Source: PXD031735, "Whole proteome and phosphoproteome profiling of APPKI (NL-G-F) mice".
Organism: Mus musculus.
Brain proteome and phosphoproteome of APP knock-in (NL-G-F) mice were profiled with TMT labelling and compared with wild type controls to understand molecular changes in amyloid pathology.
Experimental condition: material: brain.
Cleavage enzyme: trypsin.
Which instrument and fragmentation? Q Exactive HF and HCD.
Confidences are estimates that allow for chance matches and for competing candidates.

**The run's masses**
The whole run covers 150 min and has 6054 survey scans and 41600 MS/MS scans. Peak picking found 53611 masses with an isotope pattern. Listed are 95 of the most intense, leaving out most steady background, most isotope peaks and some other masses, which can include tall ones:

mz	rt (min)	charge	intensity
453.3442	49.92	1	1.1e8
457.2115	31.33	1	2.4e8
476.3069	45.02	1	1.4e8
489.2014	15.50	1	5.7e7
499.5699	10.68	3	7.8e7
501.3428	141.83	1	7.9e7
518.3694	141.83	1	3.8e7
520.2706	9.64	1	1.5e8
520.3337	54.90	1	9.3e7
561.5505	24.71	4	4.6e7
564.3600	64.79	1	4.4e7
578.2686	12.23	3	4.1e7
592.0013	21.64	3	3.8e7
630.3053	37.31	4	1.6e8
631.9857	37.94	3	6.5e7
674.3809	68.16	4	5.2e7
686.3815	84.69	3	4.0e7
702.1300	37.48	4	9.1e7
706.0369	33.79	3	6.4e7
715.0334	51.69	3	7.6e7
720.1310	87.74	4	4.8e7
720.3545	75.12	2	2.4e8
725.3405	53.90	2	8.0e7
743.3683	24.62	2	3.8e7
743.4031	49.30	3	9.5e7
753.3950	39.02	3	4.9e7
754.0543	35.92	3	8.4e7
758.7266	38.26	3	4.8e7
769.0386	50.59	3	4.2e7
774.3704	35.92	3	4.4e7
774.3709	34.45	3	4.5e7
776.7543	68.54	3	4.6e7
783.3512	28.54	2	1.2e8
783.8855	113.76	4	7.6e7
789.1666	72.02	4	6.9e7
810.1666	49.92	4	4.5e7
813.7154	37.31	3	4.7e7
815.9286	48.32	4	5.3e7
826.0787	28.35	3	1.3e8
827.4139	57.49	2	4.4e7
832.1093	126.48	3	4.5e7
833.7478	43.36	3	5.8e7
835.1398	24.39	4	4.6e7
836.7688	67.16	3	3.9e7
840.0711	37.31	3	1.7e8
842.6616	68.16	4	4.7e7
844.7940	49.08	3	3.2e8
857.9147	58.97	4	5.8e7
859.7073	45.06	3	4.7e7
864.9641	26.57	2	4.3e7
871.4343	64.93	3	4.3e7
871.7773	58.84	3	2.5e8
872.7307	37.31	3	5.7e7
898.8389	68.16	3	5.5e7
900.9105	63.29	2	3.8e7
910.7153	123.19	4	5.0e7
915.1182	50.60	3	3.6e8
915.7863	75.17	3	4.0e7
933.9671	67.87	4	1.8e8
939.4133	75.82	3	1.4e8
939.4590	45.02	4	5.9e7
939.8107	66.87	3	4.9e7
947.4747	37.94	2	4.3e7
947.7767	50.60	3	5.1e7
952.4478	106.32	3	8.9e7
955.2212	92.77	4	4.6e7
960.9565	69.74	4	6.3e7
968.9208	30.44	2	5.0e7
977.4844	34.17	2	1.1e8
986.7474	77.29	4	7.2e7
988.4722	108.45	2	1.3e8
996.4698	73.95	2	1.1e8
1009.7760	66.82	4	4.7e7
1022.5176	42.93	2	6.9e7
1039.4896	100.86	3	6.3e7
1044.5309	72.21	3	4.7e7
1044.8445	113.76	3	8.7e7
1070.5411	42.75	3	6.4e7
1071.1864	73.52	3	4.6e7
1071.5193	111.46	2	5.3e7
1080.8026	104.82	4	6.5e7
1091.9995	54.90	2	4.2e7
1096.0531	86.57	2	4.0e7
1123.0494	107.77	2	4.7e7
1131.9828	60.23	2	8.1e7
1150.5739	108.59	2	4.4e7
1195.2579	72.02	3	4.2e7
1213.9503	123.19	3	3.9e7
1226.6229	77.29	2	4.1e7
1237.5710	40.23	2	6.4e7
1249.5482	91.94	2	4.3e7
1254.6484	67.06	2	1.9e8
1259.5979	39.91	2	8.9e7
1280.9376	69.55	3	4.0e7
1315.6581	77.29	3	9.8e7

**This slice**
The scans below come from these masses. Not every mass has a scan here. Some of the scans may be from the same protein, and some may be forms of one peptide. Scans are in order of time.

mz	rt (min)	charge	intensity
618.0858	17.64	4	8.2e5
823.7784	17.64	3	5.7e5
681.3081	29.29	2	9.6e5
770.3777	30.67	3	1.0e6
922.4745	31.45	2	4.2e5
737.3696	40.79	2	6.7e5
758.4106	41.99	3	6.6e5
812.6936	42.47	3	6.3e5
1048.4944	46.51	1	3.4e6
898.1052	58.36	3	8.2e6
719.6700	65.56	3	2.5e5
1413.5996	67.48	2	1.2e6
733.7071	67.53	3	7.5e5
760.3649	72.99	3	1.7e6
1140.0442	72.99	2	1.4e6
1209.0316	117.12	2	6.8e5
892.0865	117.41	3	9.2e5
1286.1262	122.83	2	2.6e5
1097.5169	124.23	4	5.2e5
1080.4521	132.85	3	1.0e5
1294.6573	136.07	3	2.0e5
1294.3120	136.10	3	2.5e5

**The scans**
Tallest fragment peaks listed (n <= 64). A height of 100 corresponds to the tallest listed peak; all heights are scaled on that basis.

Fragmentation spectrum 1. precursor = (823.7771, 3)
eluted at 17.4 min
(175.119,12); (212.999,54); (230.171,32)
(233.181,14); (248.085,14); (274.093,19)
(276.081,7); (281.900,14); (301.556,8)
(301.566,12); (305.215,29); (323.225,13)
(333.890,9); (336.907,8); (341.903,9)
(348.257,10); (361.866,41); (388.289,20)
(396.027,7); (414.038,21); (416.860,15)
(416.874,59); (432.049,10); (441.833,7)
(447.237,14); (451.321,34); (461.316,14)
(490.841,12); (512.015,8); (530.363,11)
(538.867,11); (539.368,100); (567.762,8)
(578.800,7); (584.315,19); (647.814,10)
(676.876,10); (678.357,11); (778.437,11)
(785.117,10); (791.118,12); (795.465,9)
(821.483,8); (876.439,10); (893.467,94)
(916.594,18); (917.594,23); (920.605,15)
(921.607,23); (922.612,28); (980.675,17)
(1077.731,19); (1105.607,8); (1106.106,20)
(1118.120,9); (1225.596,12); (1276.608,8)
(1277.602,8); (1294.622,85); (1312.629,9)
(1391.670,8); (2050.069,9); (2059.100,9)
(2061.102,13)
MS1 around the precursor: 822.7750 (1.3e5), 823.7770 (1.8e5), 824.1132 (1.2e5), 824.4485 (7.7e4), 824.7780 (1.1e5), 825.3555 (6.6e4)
Proposed sequence: (tmtpro)-RTSEDTSSGS(ph)PPK(tmtpro)K(tmtpro) (prob. 0.95)
From: Apoptosis inhibitor 5 (Api5, O35841)
Marked peaks: 305.22 (tag ion), 447.24 (b5++), 451.32 (y1+), 461.32 (b1+), 490.84 (y3++), 539.37 (y4++), 647.81 (b10-H3PO4++), 778.44 (b4+), 791.12 (p-H3PO4+++), 876.44 (b5-NH3+), 893.47 (b5+), 980.68 (y3+), 1077.73 (y4+), 1225.60 (b9+), 1294.62 (b10-H3PO4+), 1391.67 (b11-H3PO4+)

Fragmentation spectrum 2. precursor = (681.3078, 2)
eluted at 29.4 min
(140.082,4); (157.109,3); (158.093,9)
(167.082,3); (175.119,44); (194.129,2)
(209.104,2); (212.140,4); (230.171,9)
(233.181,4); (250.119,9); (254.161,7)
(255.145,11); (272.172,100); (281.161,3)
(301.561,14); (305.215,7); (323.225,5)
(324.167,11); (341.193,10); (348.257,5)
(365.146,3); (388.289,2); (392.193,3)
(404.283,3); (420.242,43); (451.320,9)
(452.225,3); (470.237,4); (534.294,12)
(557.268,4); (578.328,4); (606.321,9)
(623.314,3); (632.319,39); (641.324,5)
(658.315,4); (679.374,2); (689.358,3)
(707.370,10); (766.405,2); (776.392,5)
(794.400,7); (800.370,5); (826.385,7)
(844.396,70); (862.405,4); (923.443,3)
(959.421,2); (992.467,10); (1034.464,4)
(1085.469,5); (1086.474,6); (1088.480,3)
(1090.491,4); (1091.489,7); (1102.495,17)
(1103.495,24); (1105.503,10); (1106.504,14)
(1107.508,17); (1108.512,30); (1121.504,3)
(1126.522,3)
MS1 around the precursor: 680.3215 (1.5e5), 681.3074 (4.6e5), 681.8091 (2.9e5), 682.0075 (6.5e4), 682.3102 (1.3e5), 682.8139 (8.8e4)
Proposed sequence: (tmtpro)-DWTSES(ph)PR (prob. 0.99)
From: non-specific serine/threonine protein kinase (Lmtk3, A0A3B2WCD2)
Marked peaks: 157.11 (y1-H2O+), 158.09 (y1-NH3+), 175.12 (y1+), 254.16 (y2-H2O+), 255.15 (y2-NH3+), 272.17 (y2+), 305.22 (tag ion), 341.19 (y3-H3PO4+), 420.24 (b1+), 470.24 (y4-H3PO4+), 557.27 (y5-H3PO4+), 578.33 (a2+), 606.32 (b2+), 632.32 (p-H3PO4++), 658.32 (y6-H3PO4+), 679.37 (a3+), 689.36 (b3-H2O+), 707.37 (b3+), 766.41 (a4+), 776.39 (b4-H2O+), 794.40 (b4+), 844.40 (y7-H3PO4+), 923.44 (b5+), 992.47 (b6-H3PO4+)

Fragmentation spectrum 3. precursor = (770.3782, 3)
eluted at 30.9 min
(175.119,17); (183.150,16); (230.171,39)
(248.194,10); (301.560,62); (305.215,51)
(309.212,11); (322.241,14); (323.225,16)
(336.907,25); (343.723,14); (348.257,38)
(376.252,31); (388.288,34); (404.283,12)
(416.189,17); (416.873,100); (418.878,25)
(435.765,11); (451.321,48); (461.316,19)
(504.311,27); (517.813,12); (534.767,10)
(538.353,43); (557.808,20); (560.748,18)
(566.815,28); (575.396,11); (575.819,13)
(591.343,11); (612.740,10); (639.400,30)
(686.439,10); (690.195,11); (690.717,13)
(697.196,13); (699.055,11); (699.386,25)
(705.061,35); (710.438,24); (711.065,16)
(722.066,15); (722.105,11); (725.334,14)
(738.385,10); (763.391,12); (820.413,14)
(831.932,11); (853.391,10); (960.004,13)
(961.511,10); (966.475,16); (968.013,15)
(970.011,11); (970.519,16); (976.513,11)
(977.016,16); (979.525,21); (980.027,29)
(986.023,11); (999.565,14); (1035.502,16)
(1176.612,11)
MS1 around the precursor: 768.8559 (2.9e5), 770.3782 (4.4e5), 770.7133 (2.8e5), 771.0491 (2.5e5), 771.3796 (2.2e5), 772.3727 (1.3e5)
Proposed sequence: (tmtpro)-RRS(ph)PSFDTS(ph)TATSK(tmtpro) (prob. 0.40); (tmtpro)-RRS(ph)PSFDT(ph)STATSK(tmtpro) (prob. 0.30); (tmtpro)-RRS(ph)PSFDTST(ph)ATSK(tmtpro) (prob. 0.30)
The fragments leave the site open.
From: Protein dispatched homolog 2 (Disp2, Q8CIP5)
Marked peaks (top candidate): 305.22 (tag ion), 309.21 (b2++), 343.72 (b3-H3PO4++), 435.77 (b5-H3PO4++), 451.32 (y1+), 461.32 (b1+), 538.35 (y2+), 566.82 (b7-H3PO4++), 639.40 (y3+), 686.44 (b3-H3PO4+), 710.44 (y4+)

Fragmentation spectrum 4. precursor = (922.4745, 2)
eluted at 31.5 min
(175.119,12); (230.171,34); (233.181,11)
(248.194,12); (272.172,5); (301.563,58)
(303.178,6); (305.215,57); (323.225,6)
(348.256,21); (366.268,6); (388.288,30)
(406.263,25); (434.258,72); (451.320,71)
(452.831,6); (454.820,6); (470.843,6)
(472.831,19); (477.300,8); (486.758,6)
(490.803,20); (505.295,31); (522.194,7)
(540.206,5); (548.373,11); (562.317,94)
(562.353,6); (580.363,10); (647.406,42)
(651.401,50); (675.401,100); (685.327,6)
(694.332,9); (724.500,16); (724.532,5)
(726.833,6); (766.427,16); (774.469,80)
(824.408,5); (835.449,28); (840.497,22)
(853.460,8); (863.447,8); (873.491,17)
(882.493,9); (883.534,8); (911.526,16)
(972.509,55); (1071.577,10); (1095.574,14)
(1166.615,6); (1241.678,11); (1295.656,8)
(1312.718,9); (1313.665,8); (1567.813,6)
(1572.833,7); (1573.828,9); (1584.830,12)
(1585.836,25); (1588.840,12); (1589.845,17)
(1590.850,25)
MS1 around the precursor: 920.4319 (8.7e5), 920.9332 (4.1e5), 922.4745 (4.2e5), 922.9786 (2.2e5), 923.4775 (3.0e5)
Proposed sequence: (tmtpro)-EAGIVHS(ph)DAEK(tmtpro) (prob. 0.99)
From: Pinin (Pnn, O35691)
Marked peaks: 305.22 (tag ion), 406.26 (a1+), 434.26 (b1+), 451.32 (y1+), 477.30 (a2+), 486.76 (y6-H3PO4++), 505.30 (b2+), 562.32 (b3+), 562.35 (y2-H2O+), 580.36 (y2+), 647.41 (a4+), 651.40 (y3+), 675.40 (b4+), 766.43 (y4+), 774.47 (b5+), 835.45 (y5-H3PO4+), 873.49 (p-H3PO4++), 883.53 (a6+), 911.53 (b6+), 972.51 (y6-H3PO4+), 1071.58 (y7-H3PO4+), 1095.57 (b8-H3PO4+), 1166.62 (b9-H3PO4+), 1241.68 (y9-H3PO4+), 1295.66 (b10-H3PO4+), 1312.72 (y10-H3PO4+)

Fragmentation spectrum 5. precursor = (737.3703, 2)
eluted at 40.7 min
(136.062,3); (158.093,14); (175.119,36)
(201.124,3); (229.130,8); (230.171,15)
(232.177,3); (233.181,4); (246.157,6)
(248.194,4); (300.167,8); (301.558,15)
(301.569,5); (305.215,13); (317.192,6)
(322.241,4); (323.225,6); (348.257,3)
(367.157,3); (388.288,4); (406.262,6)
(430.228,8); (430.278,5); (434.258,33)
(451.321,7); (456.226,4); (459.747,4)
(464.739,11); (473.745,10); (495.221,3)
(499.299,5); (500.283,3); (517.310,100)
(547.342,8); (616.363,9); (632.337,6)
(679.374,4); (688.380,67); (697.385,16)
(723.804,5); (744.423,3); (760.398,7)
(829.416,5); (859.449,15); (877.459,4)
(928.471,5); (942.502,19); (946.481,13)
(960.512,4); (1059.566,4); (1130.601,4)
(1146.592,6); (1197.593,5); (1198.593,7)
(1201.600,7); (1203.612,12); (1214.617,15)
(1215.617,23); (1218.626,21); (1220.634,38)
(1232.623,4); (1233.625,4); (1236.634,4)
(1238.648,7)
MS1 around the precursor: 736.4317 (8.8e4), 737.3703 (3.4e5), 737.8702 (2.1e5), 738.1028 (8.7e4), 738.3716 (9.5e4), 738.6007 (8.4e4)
Proposed sequence: (tmtpro)-EIS(ph)QDSLAAR (prob. 0.99)
From: Tight junction protein 1 (Tjp1, P39447)
Marked peaks: 158.09 (y1-NH3+), 175.12 (y1+), 201.12 (int. SL), 229.13 (y2-NH3+), 246.16 (y2+), 300.17 (y3-NH3+), 305.22 (tag ion), 317.19 (y3+), 406.26 (a1+), 430.28 (y4+), 434.26 (b1+), 499.30 (y5-H2O+), 500.28 (y5-NH3+), 517.31 (y5+), 547.34 (b2+), 616.36 (b3-H3PO4+), 632.34 (y6+), 688.38 (p-H3PO4++), 744.42 (b4-H3PO4+), 760.40 (y7+), 829.42 (y8-H3PO4+), 859.45 (b5-H3PO4+), 942.50 (y9-H3PO4+), 946.48 (b6-H3PO4+), 1059.57 (b7-H3PO4+), 1130.60 (b8-H3PO4+)

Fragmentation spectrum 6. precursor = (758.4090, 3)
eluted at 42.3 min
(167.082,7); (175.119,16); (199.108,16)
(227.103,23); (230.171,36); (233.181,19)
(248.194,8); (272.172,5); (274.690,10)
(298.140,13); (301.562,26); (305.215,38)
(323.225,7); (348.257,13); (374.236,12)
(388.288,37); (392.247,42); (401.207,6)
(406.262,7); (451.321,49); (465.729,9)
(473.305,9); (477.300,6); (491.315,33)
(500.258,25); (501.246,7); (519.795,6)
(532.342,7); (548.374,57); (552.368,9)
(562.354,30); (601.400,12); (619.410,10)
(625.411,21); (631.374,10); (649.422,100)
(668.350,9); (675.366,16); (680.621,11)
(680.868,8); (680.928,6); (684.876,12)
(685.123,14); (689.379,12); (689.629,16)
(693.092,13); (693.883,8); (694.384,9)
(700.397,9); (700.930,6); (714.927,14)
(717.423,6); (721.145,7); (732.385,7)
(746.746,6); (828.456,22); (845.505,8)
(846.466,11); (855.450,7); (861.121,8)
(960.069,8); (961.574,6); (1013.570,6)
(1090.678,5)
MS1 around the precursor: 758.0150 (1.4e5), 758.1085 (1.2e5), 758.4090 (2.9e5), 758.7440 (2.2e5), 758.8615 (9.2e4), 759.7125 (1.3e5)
Proposed sequence: (tmtpro)-SVAS(ph)S(ph)QPAK(tmtpro)PTK(tmtpro) (prob. 0.99)
From: Tight junction protein 1 (Tjp1, P39447)
Marked peaks: 305.22 (tag ion), 392.25 (b1+), 451.32 (y1+), 473.31 (b2-H2O+), 491.32 (b2+), 552.37 (y2+), 562.35 (b3+), 601.40 (int. PAK(tmtpro)), 625.41 (y6++), 631.37 (b4-H3PO4+), 649.42 (y3+), 680.93 (y7-NH3++)

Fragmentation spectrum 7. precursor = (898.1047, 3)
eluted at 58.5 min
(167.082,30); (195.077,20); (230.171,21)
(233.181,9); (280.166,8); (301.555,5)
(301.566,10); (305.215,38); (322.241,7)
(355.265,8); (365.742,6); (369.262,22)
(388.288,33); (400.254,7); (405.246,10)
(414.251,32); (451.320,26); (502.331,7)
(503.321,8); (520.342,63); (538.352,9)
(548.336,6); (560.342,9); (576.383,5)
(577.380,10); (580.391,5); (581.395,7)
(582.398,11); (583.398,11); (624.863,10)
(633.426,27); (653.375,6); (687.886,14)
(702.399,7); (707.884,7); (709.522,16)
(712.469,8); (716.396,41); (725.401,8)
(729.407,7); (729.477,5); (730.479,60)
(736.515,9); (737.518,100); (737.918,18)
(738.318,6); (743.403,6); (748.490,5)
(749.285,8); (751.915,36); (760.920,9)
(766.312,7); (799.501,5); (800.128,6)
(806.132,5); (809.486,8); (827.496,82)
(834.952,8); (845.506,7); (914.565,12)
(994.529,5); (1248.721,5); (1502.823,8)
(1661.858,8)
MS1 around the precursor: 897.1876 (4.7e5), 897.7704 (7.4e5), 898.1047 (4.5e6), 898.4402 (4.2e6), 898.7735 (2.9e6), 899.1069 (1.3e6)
Proposed sequence: unknown

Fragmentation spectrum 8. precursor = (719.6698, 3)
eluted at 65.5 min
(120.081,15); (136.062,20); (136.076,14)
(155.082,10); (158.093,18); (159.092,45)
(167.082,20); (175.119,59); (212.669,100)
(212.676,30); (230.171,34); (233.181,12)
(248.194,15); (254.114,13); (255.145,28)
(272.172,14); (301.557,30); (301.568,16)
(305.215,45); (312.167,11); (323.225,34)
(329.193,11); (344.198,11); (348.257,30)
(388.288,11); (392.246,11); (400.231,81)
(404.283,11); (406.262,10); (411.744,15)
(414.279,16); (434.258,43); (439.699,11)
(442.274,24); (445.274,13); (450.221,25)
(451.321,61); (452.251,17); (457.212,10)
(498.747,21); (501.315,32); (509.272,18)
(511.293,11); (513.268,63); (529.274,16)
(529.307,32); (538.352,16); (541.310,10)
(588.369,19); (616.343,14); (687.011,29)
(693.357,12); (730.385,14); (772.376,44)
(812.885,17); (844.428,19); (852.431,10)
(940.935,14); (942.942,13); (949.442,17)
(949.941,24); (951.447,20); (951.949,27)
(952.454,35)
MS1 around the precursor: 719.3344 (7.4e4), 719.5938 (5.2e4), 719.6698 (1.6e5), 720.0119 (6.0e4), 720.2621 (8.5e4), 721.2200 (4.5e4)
Proposed sequence: (tmtpro)-EWGGTES(ph)PRGWEAGPR via the M+1 peak (prob. 0.65); (tmtpro)-EWGGT(ph)ESPRGWEAGPR via the M+1 peak (prob. 0.30)
The fragments leave the site open.
From: non-specific serine/threonine protein kinase (Lmtk3, A0A3B2WCD2)
Marked peaks (top candidate): 158.09 (y1-NH3+), 159.09 (imm W), 175.12 (y1+), 255.15 (y2-NH3+), 272.17 (y2+), 305.22 (tag ion), 312.17 (y3-NH3+), 329.19 (y3+), 400.23 (y4+), 406.26 (a1+), 434.26 (b1+), 513.27 (y9++), 529.27 (y5+), 772.38 (y7+), 812.89 (y15-H3PO4++)

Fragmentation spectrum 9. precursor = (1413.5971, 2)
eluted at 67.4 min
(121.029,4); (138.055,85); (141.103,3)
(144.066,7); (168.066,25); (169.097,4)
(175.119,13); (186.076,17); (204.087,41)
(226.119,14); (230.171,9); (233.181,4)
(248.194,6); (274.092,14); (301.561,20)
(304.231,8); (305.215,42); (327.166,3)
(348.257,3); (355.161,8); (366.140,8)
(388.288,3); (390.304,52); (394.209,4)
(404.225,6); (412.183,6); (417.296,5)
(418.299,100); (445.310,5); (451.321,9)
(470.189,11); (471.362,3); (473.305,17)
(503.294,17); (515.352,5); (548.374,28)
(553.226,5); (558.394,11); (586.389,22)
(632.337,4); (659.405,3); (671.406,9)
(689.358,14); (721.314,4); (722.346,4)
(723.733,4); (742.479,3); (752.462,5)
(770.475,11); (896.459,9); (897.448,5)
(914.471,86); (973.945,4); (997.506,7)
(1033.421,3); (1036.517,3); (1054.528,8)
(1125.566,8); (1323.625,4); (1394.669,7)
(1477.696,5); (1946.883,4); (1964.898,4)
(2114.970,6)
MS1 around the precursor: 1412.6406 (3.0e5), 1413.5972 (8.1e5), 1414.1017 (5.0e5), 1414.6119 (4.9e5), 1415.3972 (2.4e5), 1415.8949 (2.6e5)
Proposed sequence: (tmtpro)-LPAPQEDT(ph)AS(ph)EAGT(ph)PQGEVQTR (prob. 0.80)
From: RNA-binding protein Raly (Raly, Q64012), if the peptide is right
Marked peaks: 141.10 (int. PA-CO), 169.10 (int. PA), 175.12 (y1+), 226.12 (int. PQ), 305.22 (tag ion), 355.16 (int. PQE), 390.30 (a1+), 394.21 (int. PAPQ), 404.23 (y3+), 412.18 (int. PQGE), 418.30 (b1+), 470.19 (int. PQED), 503.29 (y4+), 515.35 (b2+), 558.39 (a3+), 586.39 (b3+), 632.34 (y5+), 689.36 (y6+), 896.46 (y8-H2O+), 897.45 (y8-NH3+), 914.47 (y8+), 997.51 (y9-H3PO4+), 1054.53 (y10-H3PO4+), 1125.57 (y11-H3PO4+)

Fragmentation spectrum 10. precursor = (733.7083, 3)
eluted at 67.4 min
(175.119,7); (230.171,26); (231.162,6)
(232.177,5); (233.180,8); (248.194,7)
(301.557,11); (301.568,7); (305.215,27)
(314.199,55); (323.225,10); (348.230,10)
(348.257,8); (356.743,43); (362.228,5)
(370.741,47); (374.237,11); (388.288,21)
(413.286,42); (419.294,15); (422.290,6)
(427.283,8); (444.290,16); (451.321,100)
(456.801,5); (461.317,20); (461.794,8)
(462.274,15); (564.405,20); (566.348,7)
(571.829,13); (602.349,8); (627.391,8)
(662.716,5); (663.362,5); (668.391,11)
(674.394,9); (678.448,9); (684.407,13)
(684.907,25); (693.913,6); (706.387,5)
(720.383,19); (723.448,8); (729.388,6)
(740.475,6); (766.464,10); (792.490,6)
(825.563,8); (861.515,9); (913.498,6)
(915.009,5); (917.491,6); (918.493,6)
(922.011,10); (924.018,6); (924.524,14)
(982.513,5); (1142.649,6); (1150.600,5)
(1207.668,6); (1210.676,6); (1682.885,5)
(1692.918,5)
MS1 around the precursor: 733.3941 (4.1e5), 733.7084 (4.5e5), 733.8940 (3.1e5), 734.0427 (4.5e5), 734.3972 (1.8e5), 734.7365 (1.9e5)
Proposed sequence: (tmtpro)-RPS(ph)LISSDS(ph)NNLK(tmtpro) (prob. 0.99)
From: Transmembrane protein 25 (Tmem25, Q9DCF1)
Marked peaks: 231.16 (b1++), 305.22 (tag ion), 314.20 (b3-H3PO4++), 370.74 (b4-H3PO4++), 427.28 (b5-H3PO4++), 451.32 (y1+), 461.32 (b1+), 564.41 (y2+), 571.83 (b8-H3PO4++), 627.39 (b3-H3PO4+), 678.45 (y3+), 740.48 (b4-H3PO4+), 792.49 (y4+), 861.52 (y5-H3PO4+), 1142.65 (b8-H3PO4+), 1150.60 (y8-H3PO4+)

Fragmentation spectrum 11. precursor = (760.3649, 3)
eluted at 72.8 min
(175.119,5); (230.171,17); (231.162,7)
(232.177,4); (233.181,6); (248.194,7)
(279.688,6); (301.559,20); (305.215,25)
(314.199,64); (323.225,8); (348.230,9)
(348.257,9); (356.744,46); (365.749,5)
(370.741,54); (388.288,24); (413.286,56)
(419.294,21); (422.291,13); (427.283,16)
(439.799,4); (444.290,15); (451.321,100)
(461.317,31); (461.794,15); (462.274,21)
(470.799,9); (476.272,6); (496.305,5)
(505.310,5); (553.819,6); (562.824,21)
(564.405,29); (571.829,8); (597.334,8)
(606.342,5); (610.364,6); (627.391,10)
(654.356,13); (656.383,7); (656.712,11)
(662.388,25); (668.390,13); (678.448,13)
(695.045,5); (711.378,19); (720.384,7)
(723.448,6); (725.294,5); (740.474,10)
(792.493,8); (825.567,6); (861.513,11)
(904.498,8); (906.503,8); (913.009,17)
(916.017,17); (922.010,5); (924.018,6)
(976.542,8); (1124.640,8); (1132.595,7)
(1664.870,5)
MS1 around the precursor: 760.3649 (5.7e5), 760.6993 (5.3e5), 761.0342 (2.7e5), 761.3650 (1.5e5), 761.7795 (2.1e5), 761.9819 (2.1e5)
Relative to scan 10, this peptide measures about 79.97 Da heavier. The peaks in common include that scan's b1+, b1++, y1+, y2+, y3+ and y4+.
Proposed sequence: (tmtpro)-RPS(ph)LISS(ph)DS(ph)NNLK(tmtpro) (prob. 0.90); (tmtpro)-RPS(ph)LIS(ph)SDS(ph)NNLK(tmtpro) (prob. 0.05)
The fragments leave the site open.
From: Transmembrane protein 25 (Tmem25, Q9DCF1)
Marked peaks (top candidate): 231.16 (b1++), 279.69 (b2++), 305.22 (tag ion), 314.20 (b3-H3PO4++), 370.74 (b4-H3PO4++), 427.28 (b5-H3PO4++), 451.32 (y1+), 461.32 (b1+), 470.80 (b6-H3PO4++), 476.27 (b5++), 564.41 (y2+), 627.39 (b3-H3PO4+), 678.45 (y3+), 740.47 (b4-H3PO4+), 792.49 (y4+), 861.51 (y5-H3PO4+), 976.54 (y6-H3PO4+)

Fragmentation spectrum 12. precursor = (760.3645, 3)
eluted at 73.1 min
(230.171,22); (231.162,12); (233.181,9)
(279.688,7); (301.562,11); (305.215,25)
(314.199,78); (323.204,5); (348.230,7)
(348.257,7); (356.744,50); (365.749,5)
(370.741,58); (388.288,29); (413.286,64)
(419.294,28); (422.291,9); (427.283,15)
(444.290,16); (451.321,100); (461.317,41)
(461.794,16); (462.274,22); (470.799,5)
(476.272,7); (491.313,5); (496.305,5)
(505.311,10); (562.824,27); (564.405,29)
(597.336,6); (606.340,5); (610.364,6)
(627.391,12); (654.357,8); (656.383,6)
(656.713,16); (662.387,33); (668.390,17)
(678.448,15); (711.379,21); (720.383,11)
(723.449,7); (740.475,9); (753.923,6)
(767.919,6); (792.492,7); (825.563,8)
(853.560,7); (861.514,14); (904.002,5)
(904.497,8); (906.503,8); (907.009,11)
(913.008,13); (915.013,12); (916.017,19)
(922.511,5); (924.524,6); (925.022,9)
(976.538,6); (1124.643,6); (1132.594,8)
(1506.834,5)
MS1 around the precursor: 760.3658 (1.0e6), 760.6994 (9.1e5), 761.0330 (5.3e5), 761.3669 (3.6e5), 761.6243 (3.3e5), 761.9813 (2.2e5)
The same precursor as scan 11 and at about the same time. Recurring here: scan 11's b1+, b1++, b2++, b5++, y1+, y2+, y3+ and y4+.
Proposed sequence: (tmtpro)-RPS(ph)LISS(ph)DS(ph)NNLK(tmtpro) (prob. 0.90); (tmtpro)-RPS(ph)LIS(ph)SDS(ph)NNLK(tmtpro) (prob. 0.05)
The fragments leave the site open.
From: Transmembrane protein 25 (Tmem25, Q9DCF1)
Marked peaks (top candidate): 231.16 (b1++), 279.69 (b2++), 305.22 (tag ion), 314.20 (b3-H3PO4++), 370.74 (b4-H3PO4++), 427.28 (b5-H3PO4++), 451.32 (y1+), 461.32 (b1+), 470.80 (b6-H3PO4++), 476.27 (b5++), 564.41 (y2+), 627.39 (b3-H3PO4+), 678.45 (y3+), 740.48 (b4-H3PO4+), 792.49 (y4+), 853.56 (b5-H3PO4+), 861.51 (y5-H3PO4+), 976.54 (y6-H3PO4+)

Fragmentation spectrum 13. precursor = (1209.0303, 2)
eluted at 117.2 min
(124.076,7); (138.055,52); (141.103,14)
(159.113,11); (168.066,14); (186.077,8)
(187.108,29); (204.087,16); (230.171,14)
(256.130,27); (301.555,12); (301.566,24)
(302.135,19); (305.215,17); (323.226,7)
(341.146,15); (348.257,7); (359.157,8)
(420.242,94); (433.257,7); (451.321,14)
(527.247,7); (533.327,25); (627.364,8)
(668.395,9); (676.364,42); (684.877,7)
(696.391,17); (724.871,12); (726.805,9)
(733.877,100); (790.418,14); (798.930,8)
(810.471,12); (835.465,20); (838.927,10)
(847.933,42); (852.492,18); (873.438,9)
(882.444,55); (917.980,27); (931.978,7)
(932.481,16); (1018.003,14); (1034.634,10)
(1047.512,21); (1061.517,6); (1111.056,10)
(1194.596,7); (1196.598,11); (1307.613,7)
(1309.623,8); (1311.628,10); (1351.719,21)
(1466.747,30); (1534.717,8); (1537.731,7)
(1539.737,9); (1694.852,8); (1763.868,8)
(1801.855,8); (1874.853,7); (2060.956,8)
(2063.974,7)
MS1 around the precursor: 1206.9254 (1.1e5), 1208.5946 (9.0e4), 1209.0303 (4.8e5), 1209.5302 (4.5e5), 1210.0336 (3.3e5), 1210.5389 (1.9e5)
Proposed sequence: (tmtpro)-DLYRPLSSDDLDS(ph)VGDS(ph)V (prob. 0.99)
From: Isoform 2 of Serine/threonine-protein kinase DCLK1 (Dclk1, Q9JLM8-2)
Marked peaks: 187.11 (y2-H3PO4+), 302.14 (y3-H3PO4+), 305.22 (tag ion), 359.16 (y4-H3PO4+), 420.24 (b1+), 433.26 (int. LYR), 533.33 (b2+), 668.40 (a3+), 676.36 (b9++), 696.39 (b3+), 724.87 (b10-H2O++), 733.88 (b10++), 790.42 (b11++), 835.47 (b4-NH3+), 838.93 (b12-H2O++), 847.93 (b12++), 852.49 (b4+), 882.44 (b13-H3PO4++), 931.98 (b14-H3PO4++), 1018.00 (b16-H3PO4++), 1351.72 (b9+), 1466.75 (b10+), 1694.85 (b12+), 1763.87 (b13-H3PO4+)

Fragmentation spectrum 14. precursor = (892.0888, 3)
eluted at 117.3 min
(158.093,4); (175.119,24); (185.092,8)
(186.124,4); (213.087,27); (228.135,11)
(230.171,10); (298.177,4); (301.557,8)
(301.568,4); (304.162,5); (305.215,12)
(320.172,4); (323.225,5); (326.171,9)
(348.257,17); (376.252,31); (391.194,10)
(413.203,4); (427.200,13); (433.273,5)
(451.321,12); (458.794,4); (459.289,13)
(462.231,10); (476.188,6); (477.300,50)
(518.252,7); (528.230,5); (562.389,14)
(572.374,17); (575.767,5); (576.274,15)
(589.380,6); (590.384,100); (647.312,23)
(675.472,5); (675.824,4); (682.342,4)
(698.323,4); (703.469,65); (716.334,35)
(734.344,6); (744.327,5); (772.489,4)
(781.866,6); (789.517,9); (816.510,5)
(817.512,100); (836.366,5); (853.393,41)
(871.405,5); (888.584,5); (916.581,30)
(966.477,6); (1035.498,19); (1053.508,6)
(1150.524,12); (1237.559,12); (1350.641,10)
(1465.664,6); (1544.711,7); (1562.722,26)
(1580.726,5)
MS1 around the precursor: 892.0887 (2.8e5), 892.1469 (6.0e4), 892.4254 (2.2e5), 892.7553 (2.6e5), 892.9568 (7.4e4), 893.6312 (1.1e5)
Proposed sequence: (tmtpro)-ATLLNVPDLS(ph)DSIHS(ph)ANASER (prob. 0.95)
From: Tight junction protein 1 (Tjp1, P39447)
Marked peaks: 158.09 (y1-NH3+), 175.12 (y1+), 185.09 (int. PD-CO), 213.09 (int. PD), 228.14 (int. LN), 304.16 (y2+), 305.22 (tag ion), 326.17 (int. PDL), 348.26 (a1+), 376.25 (b1+), 391.19 (y3+), 427.20 (y8-H3PO4++), 459.29 (b2-H2O+), 462.23 (y4+), 476.19 (y8++), 477.30 (b2+), 562.39 (a3+), 572.37 (b3-H2O+), 576.27 (y5+), 590.38 (b3+), 647.31 (y6+), 675.47 (a4+), 703.47 (b4+), 716.33 (y7-H3PO4+), 789.52 (a5+), 817.51 (b5+), 853.39 (y8-H3PO4+), 888.58 (a6+), 916.58 (b6+), 966.48 (y9-H3PO4+), 1053.51 (y10-H3PO4+)

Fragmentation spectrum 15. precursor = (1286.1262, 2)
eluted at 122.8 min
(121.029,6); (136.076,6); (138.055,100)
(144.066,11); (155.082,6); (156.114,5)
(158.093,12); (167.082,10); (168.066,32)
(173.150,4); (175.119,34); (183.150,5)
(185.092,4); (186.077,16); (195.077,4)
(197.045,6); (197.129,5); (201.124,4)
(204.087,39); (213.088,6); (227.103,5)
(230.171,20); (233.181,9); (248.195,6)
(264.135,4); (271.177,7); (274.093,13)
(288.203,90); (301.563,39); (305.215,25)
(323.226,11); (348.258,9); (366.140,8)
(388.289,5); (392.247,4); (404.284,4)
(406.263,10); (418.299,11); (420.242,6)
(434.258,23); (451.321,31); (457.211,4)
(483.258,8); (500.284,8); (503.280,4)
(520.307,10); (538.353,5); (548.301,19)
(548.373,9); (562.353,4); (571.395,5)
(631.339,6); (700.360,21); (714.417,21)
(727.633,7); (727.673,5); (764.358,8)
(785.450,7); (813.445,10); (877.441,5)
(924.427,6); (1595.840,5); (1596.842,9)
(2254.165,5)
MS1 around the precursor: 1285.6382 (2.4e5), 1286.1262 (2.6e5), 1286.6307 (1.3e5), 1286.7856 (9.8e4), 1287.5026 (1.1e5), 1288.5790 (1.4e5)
Proposed sequence: (tmtpro)-ENM(ox)S(ph)LPSNLQLNDLTPDLR via the M+1 peak (prob. 0.65); (tmtpro)-ENM(ox)S(ph)LPSNLQLN(deam)DLTPDLR (prob. 0.10); (tmtpro)-ENM(ox)S(ph)LPSN(deam)LQLNDLTPDLR (prob. 0.05); (tmtpro)-ENM(ox)S(ph)LPSNLQ(deam)LNDLTPDLR (prob. 0.05)
A deamidated peptide is hard to tell from a heavier isotope of the unmodified one.
From: Transmembrane protein 25 (Tmem25, Q9DCF1)
Marked peaks (top candidate): 158.09 (y1-NH3+), 175.12 (y1+), 271.18 (y2-NH3+), 288.20 (y2+), 305.22 (tag ion), 406.26 (a1+), 434.26 (b1+), 483.26 (y4-NH3+), 500.28 (y4+), 520.31 (a2+), 548.30 (b2+), 631.34 (b3-CH4SO+), 714.42 (y6+), 764.36 (b4-H3PO4+), 877.44 (b5-H3PO4+), 1595.84 (y14+), 1596.84 (y14+ M+1)

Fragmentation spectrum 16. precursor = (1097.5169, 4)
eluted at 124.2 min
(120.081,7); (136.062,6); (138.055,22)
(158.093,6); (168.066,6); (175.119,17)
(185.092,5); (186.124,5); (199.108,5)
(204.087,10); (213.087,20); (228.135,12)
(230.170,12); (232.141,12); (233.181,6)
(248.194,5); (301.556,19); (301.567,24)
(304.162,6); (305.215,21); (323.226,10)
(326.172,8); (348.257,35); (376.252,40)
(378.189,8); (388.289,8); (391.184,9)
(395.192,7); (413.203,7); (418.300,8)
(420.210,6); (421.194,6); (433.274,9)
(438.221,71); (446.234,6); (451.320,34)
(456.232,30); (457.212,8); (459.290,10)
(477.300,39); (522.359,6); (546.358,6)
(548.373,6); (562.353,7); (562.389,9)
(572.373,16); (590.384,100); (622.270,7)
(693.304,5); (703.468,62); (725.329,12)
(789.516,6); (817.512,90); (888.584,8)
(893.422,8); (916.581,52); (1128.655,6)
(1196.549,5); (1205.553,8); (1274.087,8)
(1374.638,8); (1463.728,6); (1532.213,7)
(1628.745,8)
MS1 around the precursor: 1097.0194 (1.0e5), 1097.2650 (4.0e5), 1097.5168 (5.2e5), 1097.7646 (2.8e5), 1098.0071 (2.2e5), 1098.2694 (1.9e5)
Proposed sequence: not identified

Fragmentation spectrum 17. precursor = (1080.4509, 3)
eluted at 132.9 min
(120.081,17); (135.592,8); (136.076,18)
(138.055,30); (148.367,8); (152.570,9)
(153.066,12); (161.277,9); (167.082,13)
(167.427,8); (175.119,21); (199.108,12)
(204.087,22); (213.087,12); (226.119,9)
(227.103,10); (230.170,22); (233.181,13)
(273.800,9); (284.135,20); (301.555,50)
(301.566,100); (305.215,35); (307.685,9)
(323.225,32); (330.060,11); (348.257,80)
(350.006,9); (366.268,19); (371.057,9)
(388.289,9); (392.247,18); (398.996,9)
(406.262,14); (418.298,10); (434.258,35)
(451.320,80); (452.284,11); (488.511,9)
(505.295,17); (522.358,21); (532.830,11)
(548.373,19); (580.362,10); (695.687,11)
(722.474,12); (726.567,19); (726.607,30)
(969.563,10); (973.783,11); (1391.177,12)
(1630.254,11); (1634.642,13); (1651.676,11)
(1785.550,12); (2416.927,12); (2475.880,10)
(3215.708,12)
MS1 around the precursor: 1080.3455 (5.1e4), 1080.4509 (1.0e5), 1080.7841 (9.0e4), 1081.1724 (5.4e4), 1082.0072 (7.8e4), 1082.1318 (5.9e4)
Proposed sequence: not identified

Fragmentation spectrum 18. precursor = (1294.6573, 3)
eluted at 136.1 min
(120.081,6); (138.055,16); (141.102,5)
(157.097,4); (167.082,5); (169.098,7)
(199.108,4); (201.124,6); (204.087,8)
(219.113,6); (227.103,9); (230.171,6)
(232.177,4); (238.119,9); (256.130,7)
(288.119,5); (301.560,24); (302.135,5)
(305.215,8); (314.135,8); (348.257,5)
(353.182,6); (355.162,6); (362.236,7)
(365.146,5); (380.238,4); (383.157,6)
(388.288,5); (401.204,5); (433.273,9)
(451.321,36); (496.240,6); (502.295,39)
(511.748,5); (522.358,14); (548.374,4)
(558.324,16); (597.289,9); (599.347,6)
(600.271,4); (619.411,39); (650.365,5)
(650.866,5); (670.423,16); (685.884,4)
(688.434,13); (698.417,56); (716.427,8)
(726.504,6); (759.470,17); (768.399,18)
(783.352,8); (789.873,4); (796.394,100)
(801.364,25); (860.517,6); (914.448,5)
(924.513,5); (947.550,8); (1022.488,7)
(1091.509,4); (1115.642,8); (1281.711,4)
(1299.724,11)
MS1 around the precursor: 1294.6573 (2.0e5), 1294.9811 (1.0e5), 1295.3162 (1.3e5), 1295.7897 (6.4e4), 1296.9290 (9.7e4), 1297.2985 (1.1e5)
Proposed sequence: (tmtpro)-GAS(ph)PVPESSLTADLLSVDAFAAPSPASTAS(ph)PAK(tmtpro) via the M+1 peak (prob. 0.90)
From: Clathrin coat assembly protein AP180 (Snap91, Q61548)
Marked peaks: 120.08 (imm F), 141.10 (int. AP-CO), 169.10 (int. AP), 199.11 (int. PE-CO), 201.12 (int. SL), 219.11 (int. AF), 227.10 (int. PE), 238.12 (int. APS-H2O), 256.13 (int. APS), 288.12 (int. TAD), 302.14 (int. SVD), 305.22 (tag ion), 314.14 (int. PES), 353.18 (int. APSP), 362.24 (b1+), 380.24 (y5-H3PO4++), 401.20 (int. LTAD), 433.27 (b2+), 451.32 (y1+), 502.30 (b3-H3PO4+), 522.36 (y2+), 558.32 (y9-H3PO4++), 597.29 (int. PVPESS), 599.35 (b4-H3PO4+), 600.27 (b3+), 619.41 (y3+), 650.37 (y11-H3PO4++), 650.87 (y11-H3PO4++ M+1), 685.88 (y12-H3PO4++), 688.43 (y4-H3PO4+), 698.42 (b5-H3PO4+), 759.47 (y5-H3PO4+), 768.40 (y4-H2O+), 796.39 (b5+), 860.52 (y6-H3PO4+), 924.51 (b7-H3PO4+), 947.55 (y7-H3PO4+), 1022.49 (b7+), 1091.51 (b8-H2O+), 1115.64 (y9-H3PO4+), 1299.72 (y11-H3PO4+)

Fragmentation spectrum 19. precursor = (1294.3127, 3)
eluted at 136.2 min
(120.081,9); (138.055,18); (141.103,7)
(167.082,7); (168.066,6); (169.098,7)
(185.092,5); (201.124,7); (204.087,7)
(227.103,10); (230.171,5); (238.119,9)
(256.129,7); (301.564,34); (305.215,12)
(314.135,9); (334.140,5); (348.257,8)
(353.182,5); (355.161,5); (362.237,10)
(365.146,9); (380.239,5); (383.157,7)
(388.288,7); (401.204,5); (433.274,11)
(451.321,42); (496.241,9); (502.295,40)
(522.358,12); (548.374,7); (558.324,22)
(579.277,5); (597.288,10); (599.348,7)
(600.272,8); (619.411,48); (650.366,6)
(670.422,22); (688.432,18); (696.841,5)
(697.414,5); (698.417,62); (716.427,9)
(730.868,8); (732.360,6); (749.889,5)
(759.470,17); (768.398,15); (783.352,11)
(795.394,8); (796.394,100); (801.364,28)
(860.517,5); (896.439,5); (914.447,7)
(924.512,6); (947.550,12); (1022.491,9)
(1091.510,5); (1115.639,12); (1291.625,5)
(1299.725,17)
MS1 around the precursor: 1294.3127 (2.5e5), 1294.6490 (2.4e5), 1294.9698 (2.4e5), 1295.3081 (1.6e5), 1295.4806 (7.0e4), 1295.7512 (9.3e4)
Proposed sequence: (tmtpro)-GAS(ph)PVPESSLTADLLSVDAFAAPSPASTAS(ph)PAK(tmtpro) (prob. 0.90)
From: Clathrin coat assembly protein AP180 (Snap91, Q61548)
Marked peaks: 120.08 (imm F), 141.10 (int. AP-CO), 167.08 (int. PS-H2O), 169.10 (int. AP), 185.09 (int. PS), 201.12 (int. SL), 227.10 (int. PE), 238.12 (int. APS-H2O), 256.13 (int. APS), 305.22 (tag ion), 314.14 (int. PES), 334.14 (int. DAF), 353.18 (int. APSP), 362.24 (b1+), 380.24 (y5-H3PO4++), 401.20 (int. LTAD), 433.27 (b2+), 451.32 (y1+), 502.30 (b3-H3PO4+), 522.36 (y2+), 558.32 (y9-H3PO4++), 597.29 (int. PVPESS), 599.35 (b4-H3PO4+), 600.27 (b3+), 619.41 (y3+), 650.37 (y11-H3PO4++), 688.43 (y4-H3PO4+), 698.42 (b5-H3PO4+), 759.47 (y5-H3PO4+), 768.40 (y4-H2O+), 796.39 (b5+), 860.52 (y6-H3PO4+), 924.51 (b7-H3PO4+), 947.55 (y7-H3PO4+), 1022.49 (b7+), 1091.51 (b8-H2O+), 1115.64 (y9-H3PO4+), 1291.63 (b10-H2O+), 1299.73 (y11-H3PO4+)

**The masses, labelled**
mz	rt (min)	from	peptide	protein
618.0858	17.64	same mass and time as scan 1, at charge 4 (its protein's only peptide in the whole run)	(tmtpro)-RTSEDTSSGS(ph)PPK(tmtpro)K(tmtpro)	Api5 (rests on one peptide)
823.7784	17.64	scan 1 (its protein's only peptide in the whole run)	(tmtpro)-RTSEDTSSGS(ph)PPK(tmtpro)K(tmtpro)	Api5 (rests on one peptide)
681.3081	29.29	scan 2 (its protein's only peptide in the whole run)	(tmtpro)-DWTSES(ph)PR	Lmtk3 (rests on one peptide)
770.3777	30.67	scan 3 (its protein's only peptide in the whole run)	(tmtpro)-RRS(ph)PSFDTS(ph)TATSK(tmtpro) (site uncertain)	Disp2 (rests on one peptide)
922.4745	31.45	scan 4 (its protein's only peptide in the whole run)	(tmtpro)-EAGIVHS(ph)DAEK(tmtpro)	Pnn (rests on one peptide)
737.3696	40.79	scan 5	(tmtpro)-EIS(ph)QDSLAAR	Tjp1
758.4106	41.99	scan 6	(tmtpro)-SVAS(ph)S(ph)QPAK(tmtpro)PTK(tmtpro)	Tjp1
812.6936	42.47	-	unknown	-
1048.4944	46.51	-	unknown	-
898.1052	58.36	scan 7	unknown	-
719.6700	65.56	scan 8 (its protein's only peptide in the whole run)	(tmtpro)-EWGGTES(ph)PRGWEAGPR via the M+1 peak (site uncertain)	Lmtk3 (rests on one peptide)
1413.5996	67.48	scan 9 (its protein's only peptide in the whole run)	(tmtpro)-LPAPQEDT(ph)AS(ph)EAGT(ph)PQGEVQTR (uncertain)	Raly, if the peptide is right (rests on one peptide)
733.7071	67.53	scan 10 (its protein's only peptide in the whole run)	(tmtpro)-RPS(ph)LISSDS(ph)NNLK(tmtpro)	Tmem25 (rests on one peptide)
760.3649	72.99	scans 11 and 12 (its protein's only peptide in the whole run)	(tmtpro)-RPS(ph)LISS(ph)DS(ph)NNLK(tmtpro) (site uncertain)	Tmem25 (rests on one peptide)
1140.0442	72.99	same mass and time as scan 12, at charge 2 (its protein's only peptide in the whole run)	(tmtpro)-RPS(ph)LISS(ph)DS(ph)NNLK(tmtpro) (site uncertain)	Tmem25 (rests on one peptide)
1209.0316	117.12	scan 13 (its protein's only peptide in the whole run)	(tmtpro)-DLYRPLSSDDLDS(ph)VGDS(ph)V	Dclk1 (rests on one peptide)
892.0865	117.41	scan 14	(tmtpro)-ATLLNVPDLS(ph)DSIHS(ph)ANASER	Tjp1
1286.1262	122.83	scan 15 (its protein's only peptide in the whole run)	(tmtpro)-ENM(ox)S(ph)LPSNLQLNDLTPDLR via the M+1 peak (uncertain)	Tmem25 (rests on one peptide)
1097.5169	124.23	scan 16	unknown	-
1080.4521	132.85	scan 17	unknown	-
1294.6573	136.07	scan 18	(tmtpro)-GAS(ph)PVPESSLTADLLSVDAFAAPSPASTAS(ph)PAK(tmtpro) via the M+1 peak	Snap91
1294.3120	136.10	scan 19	(tmtpro)-GAS(ph)PVPESSLTADLLSVDAFAAPSPASTAS(ph)PAK(tmtpro)	Snap91

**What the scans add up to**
- Scans 2 and 8: 2 peptides of non-specific serine/threonine protein kinase (Lmtk3, A0A3B2WCD2). These scans cover residues 946-953 and 1013-1028 of its 1446 residues.
- Scans 5, 6 and 14: 3 peptides of Tight junction protein 1 (Tjp1, P39447). These scans cover residues 175-186, 210-219 and 266-286 of its 1745 residues.
- Scans 10, 11, 12 and 15: 2 peptides of Transmembrane protein 25 (Tmem25, Q9DCF1). These scans cover residues 273-285 and 294-312 of its 365 residues.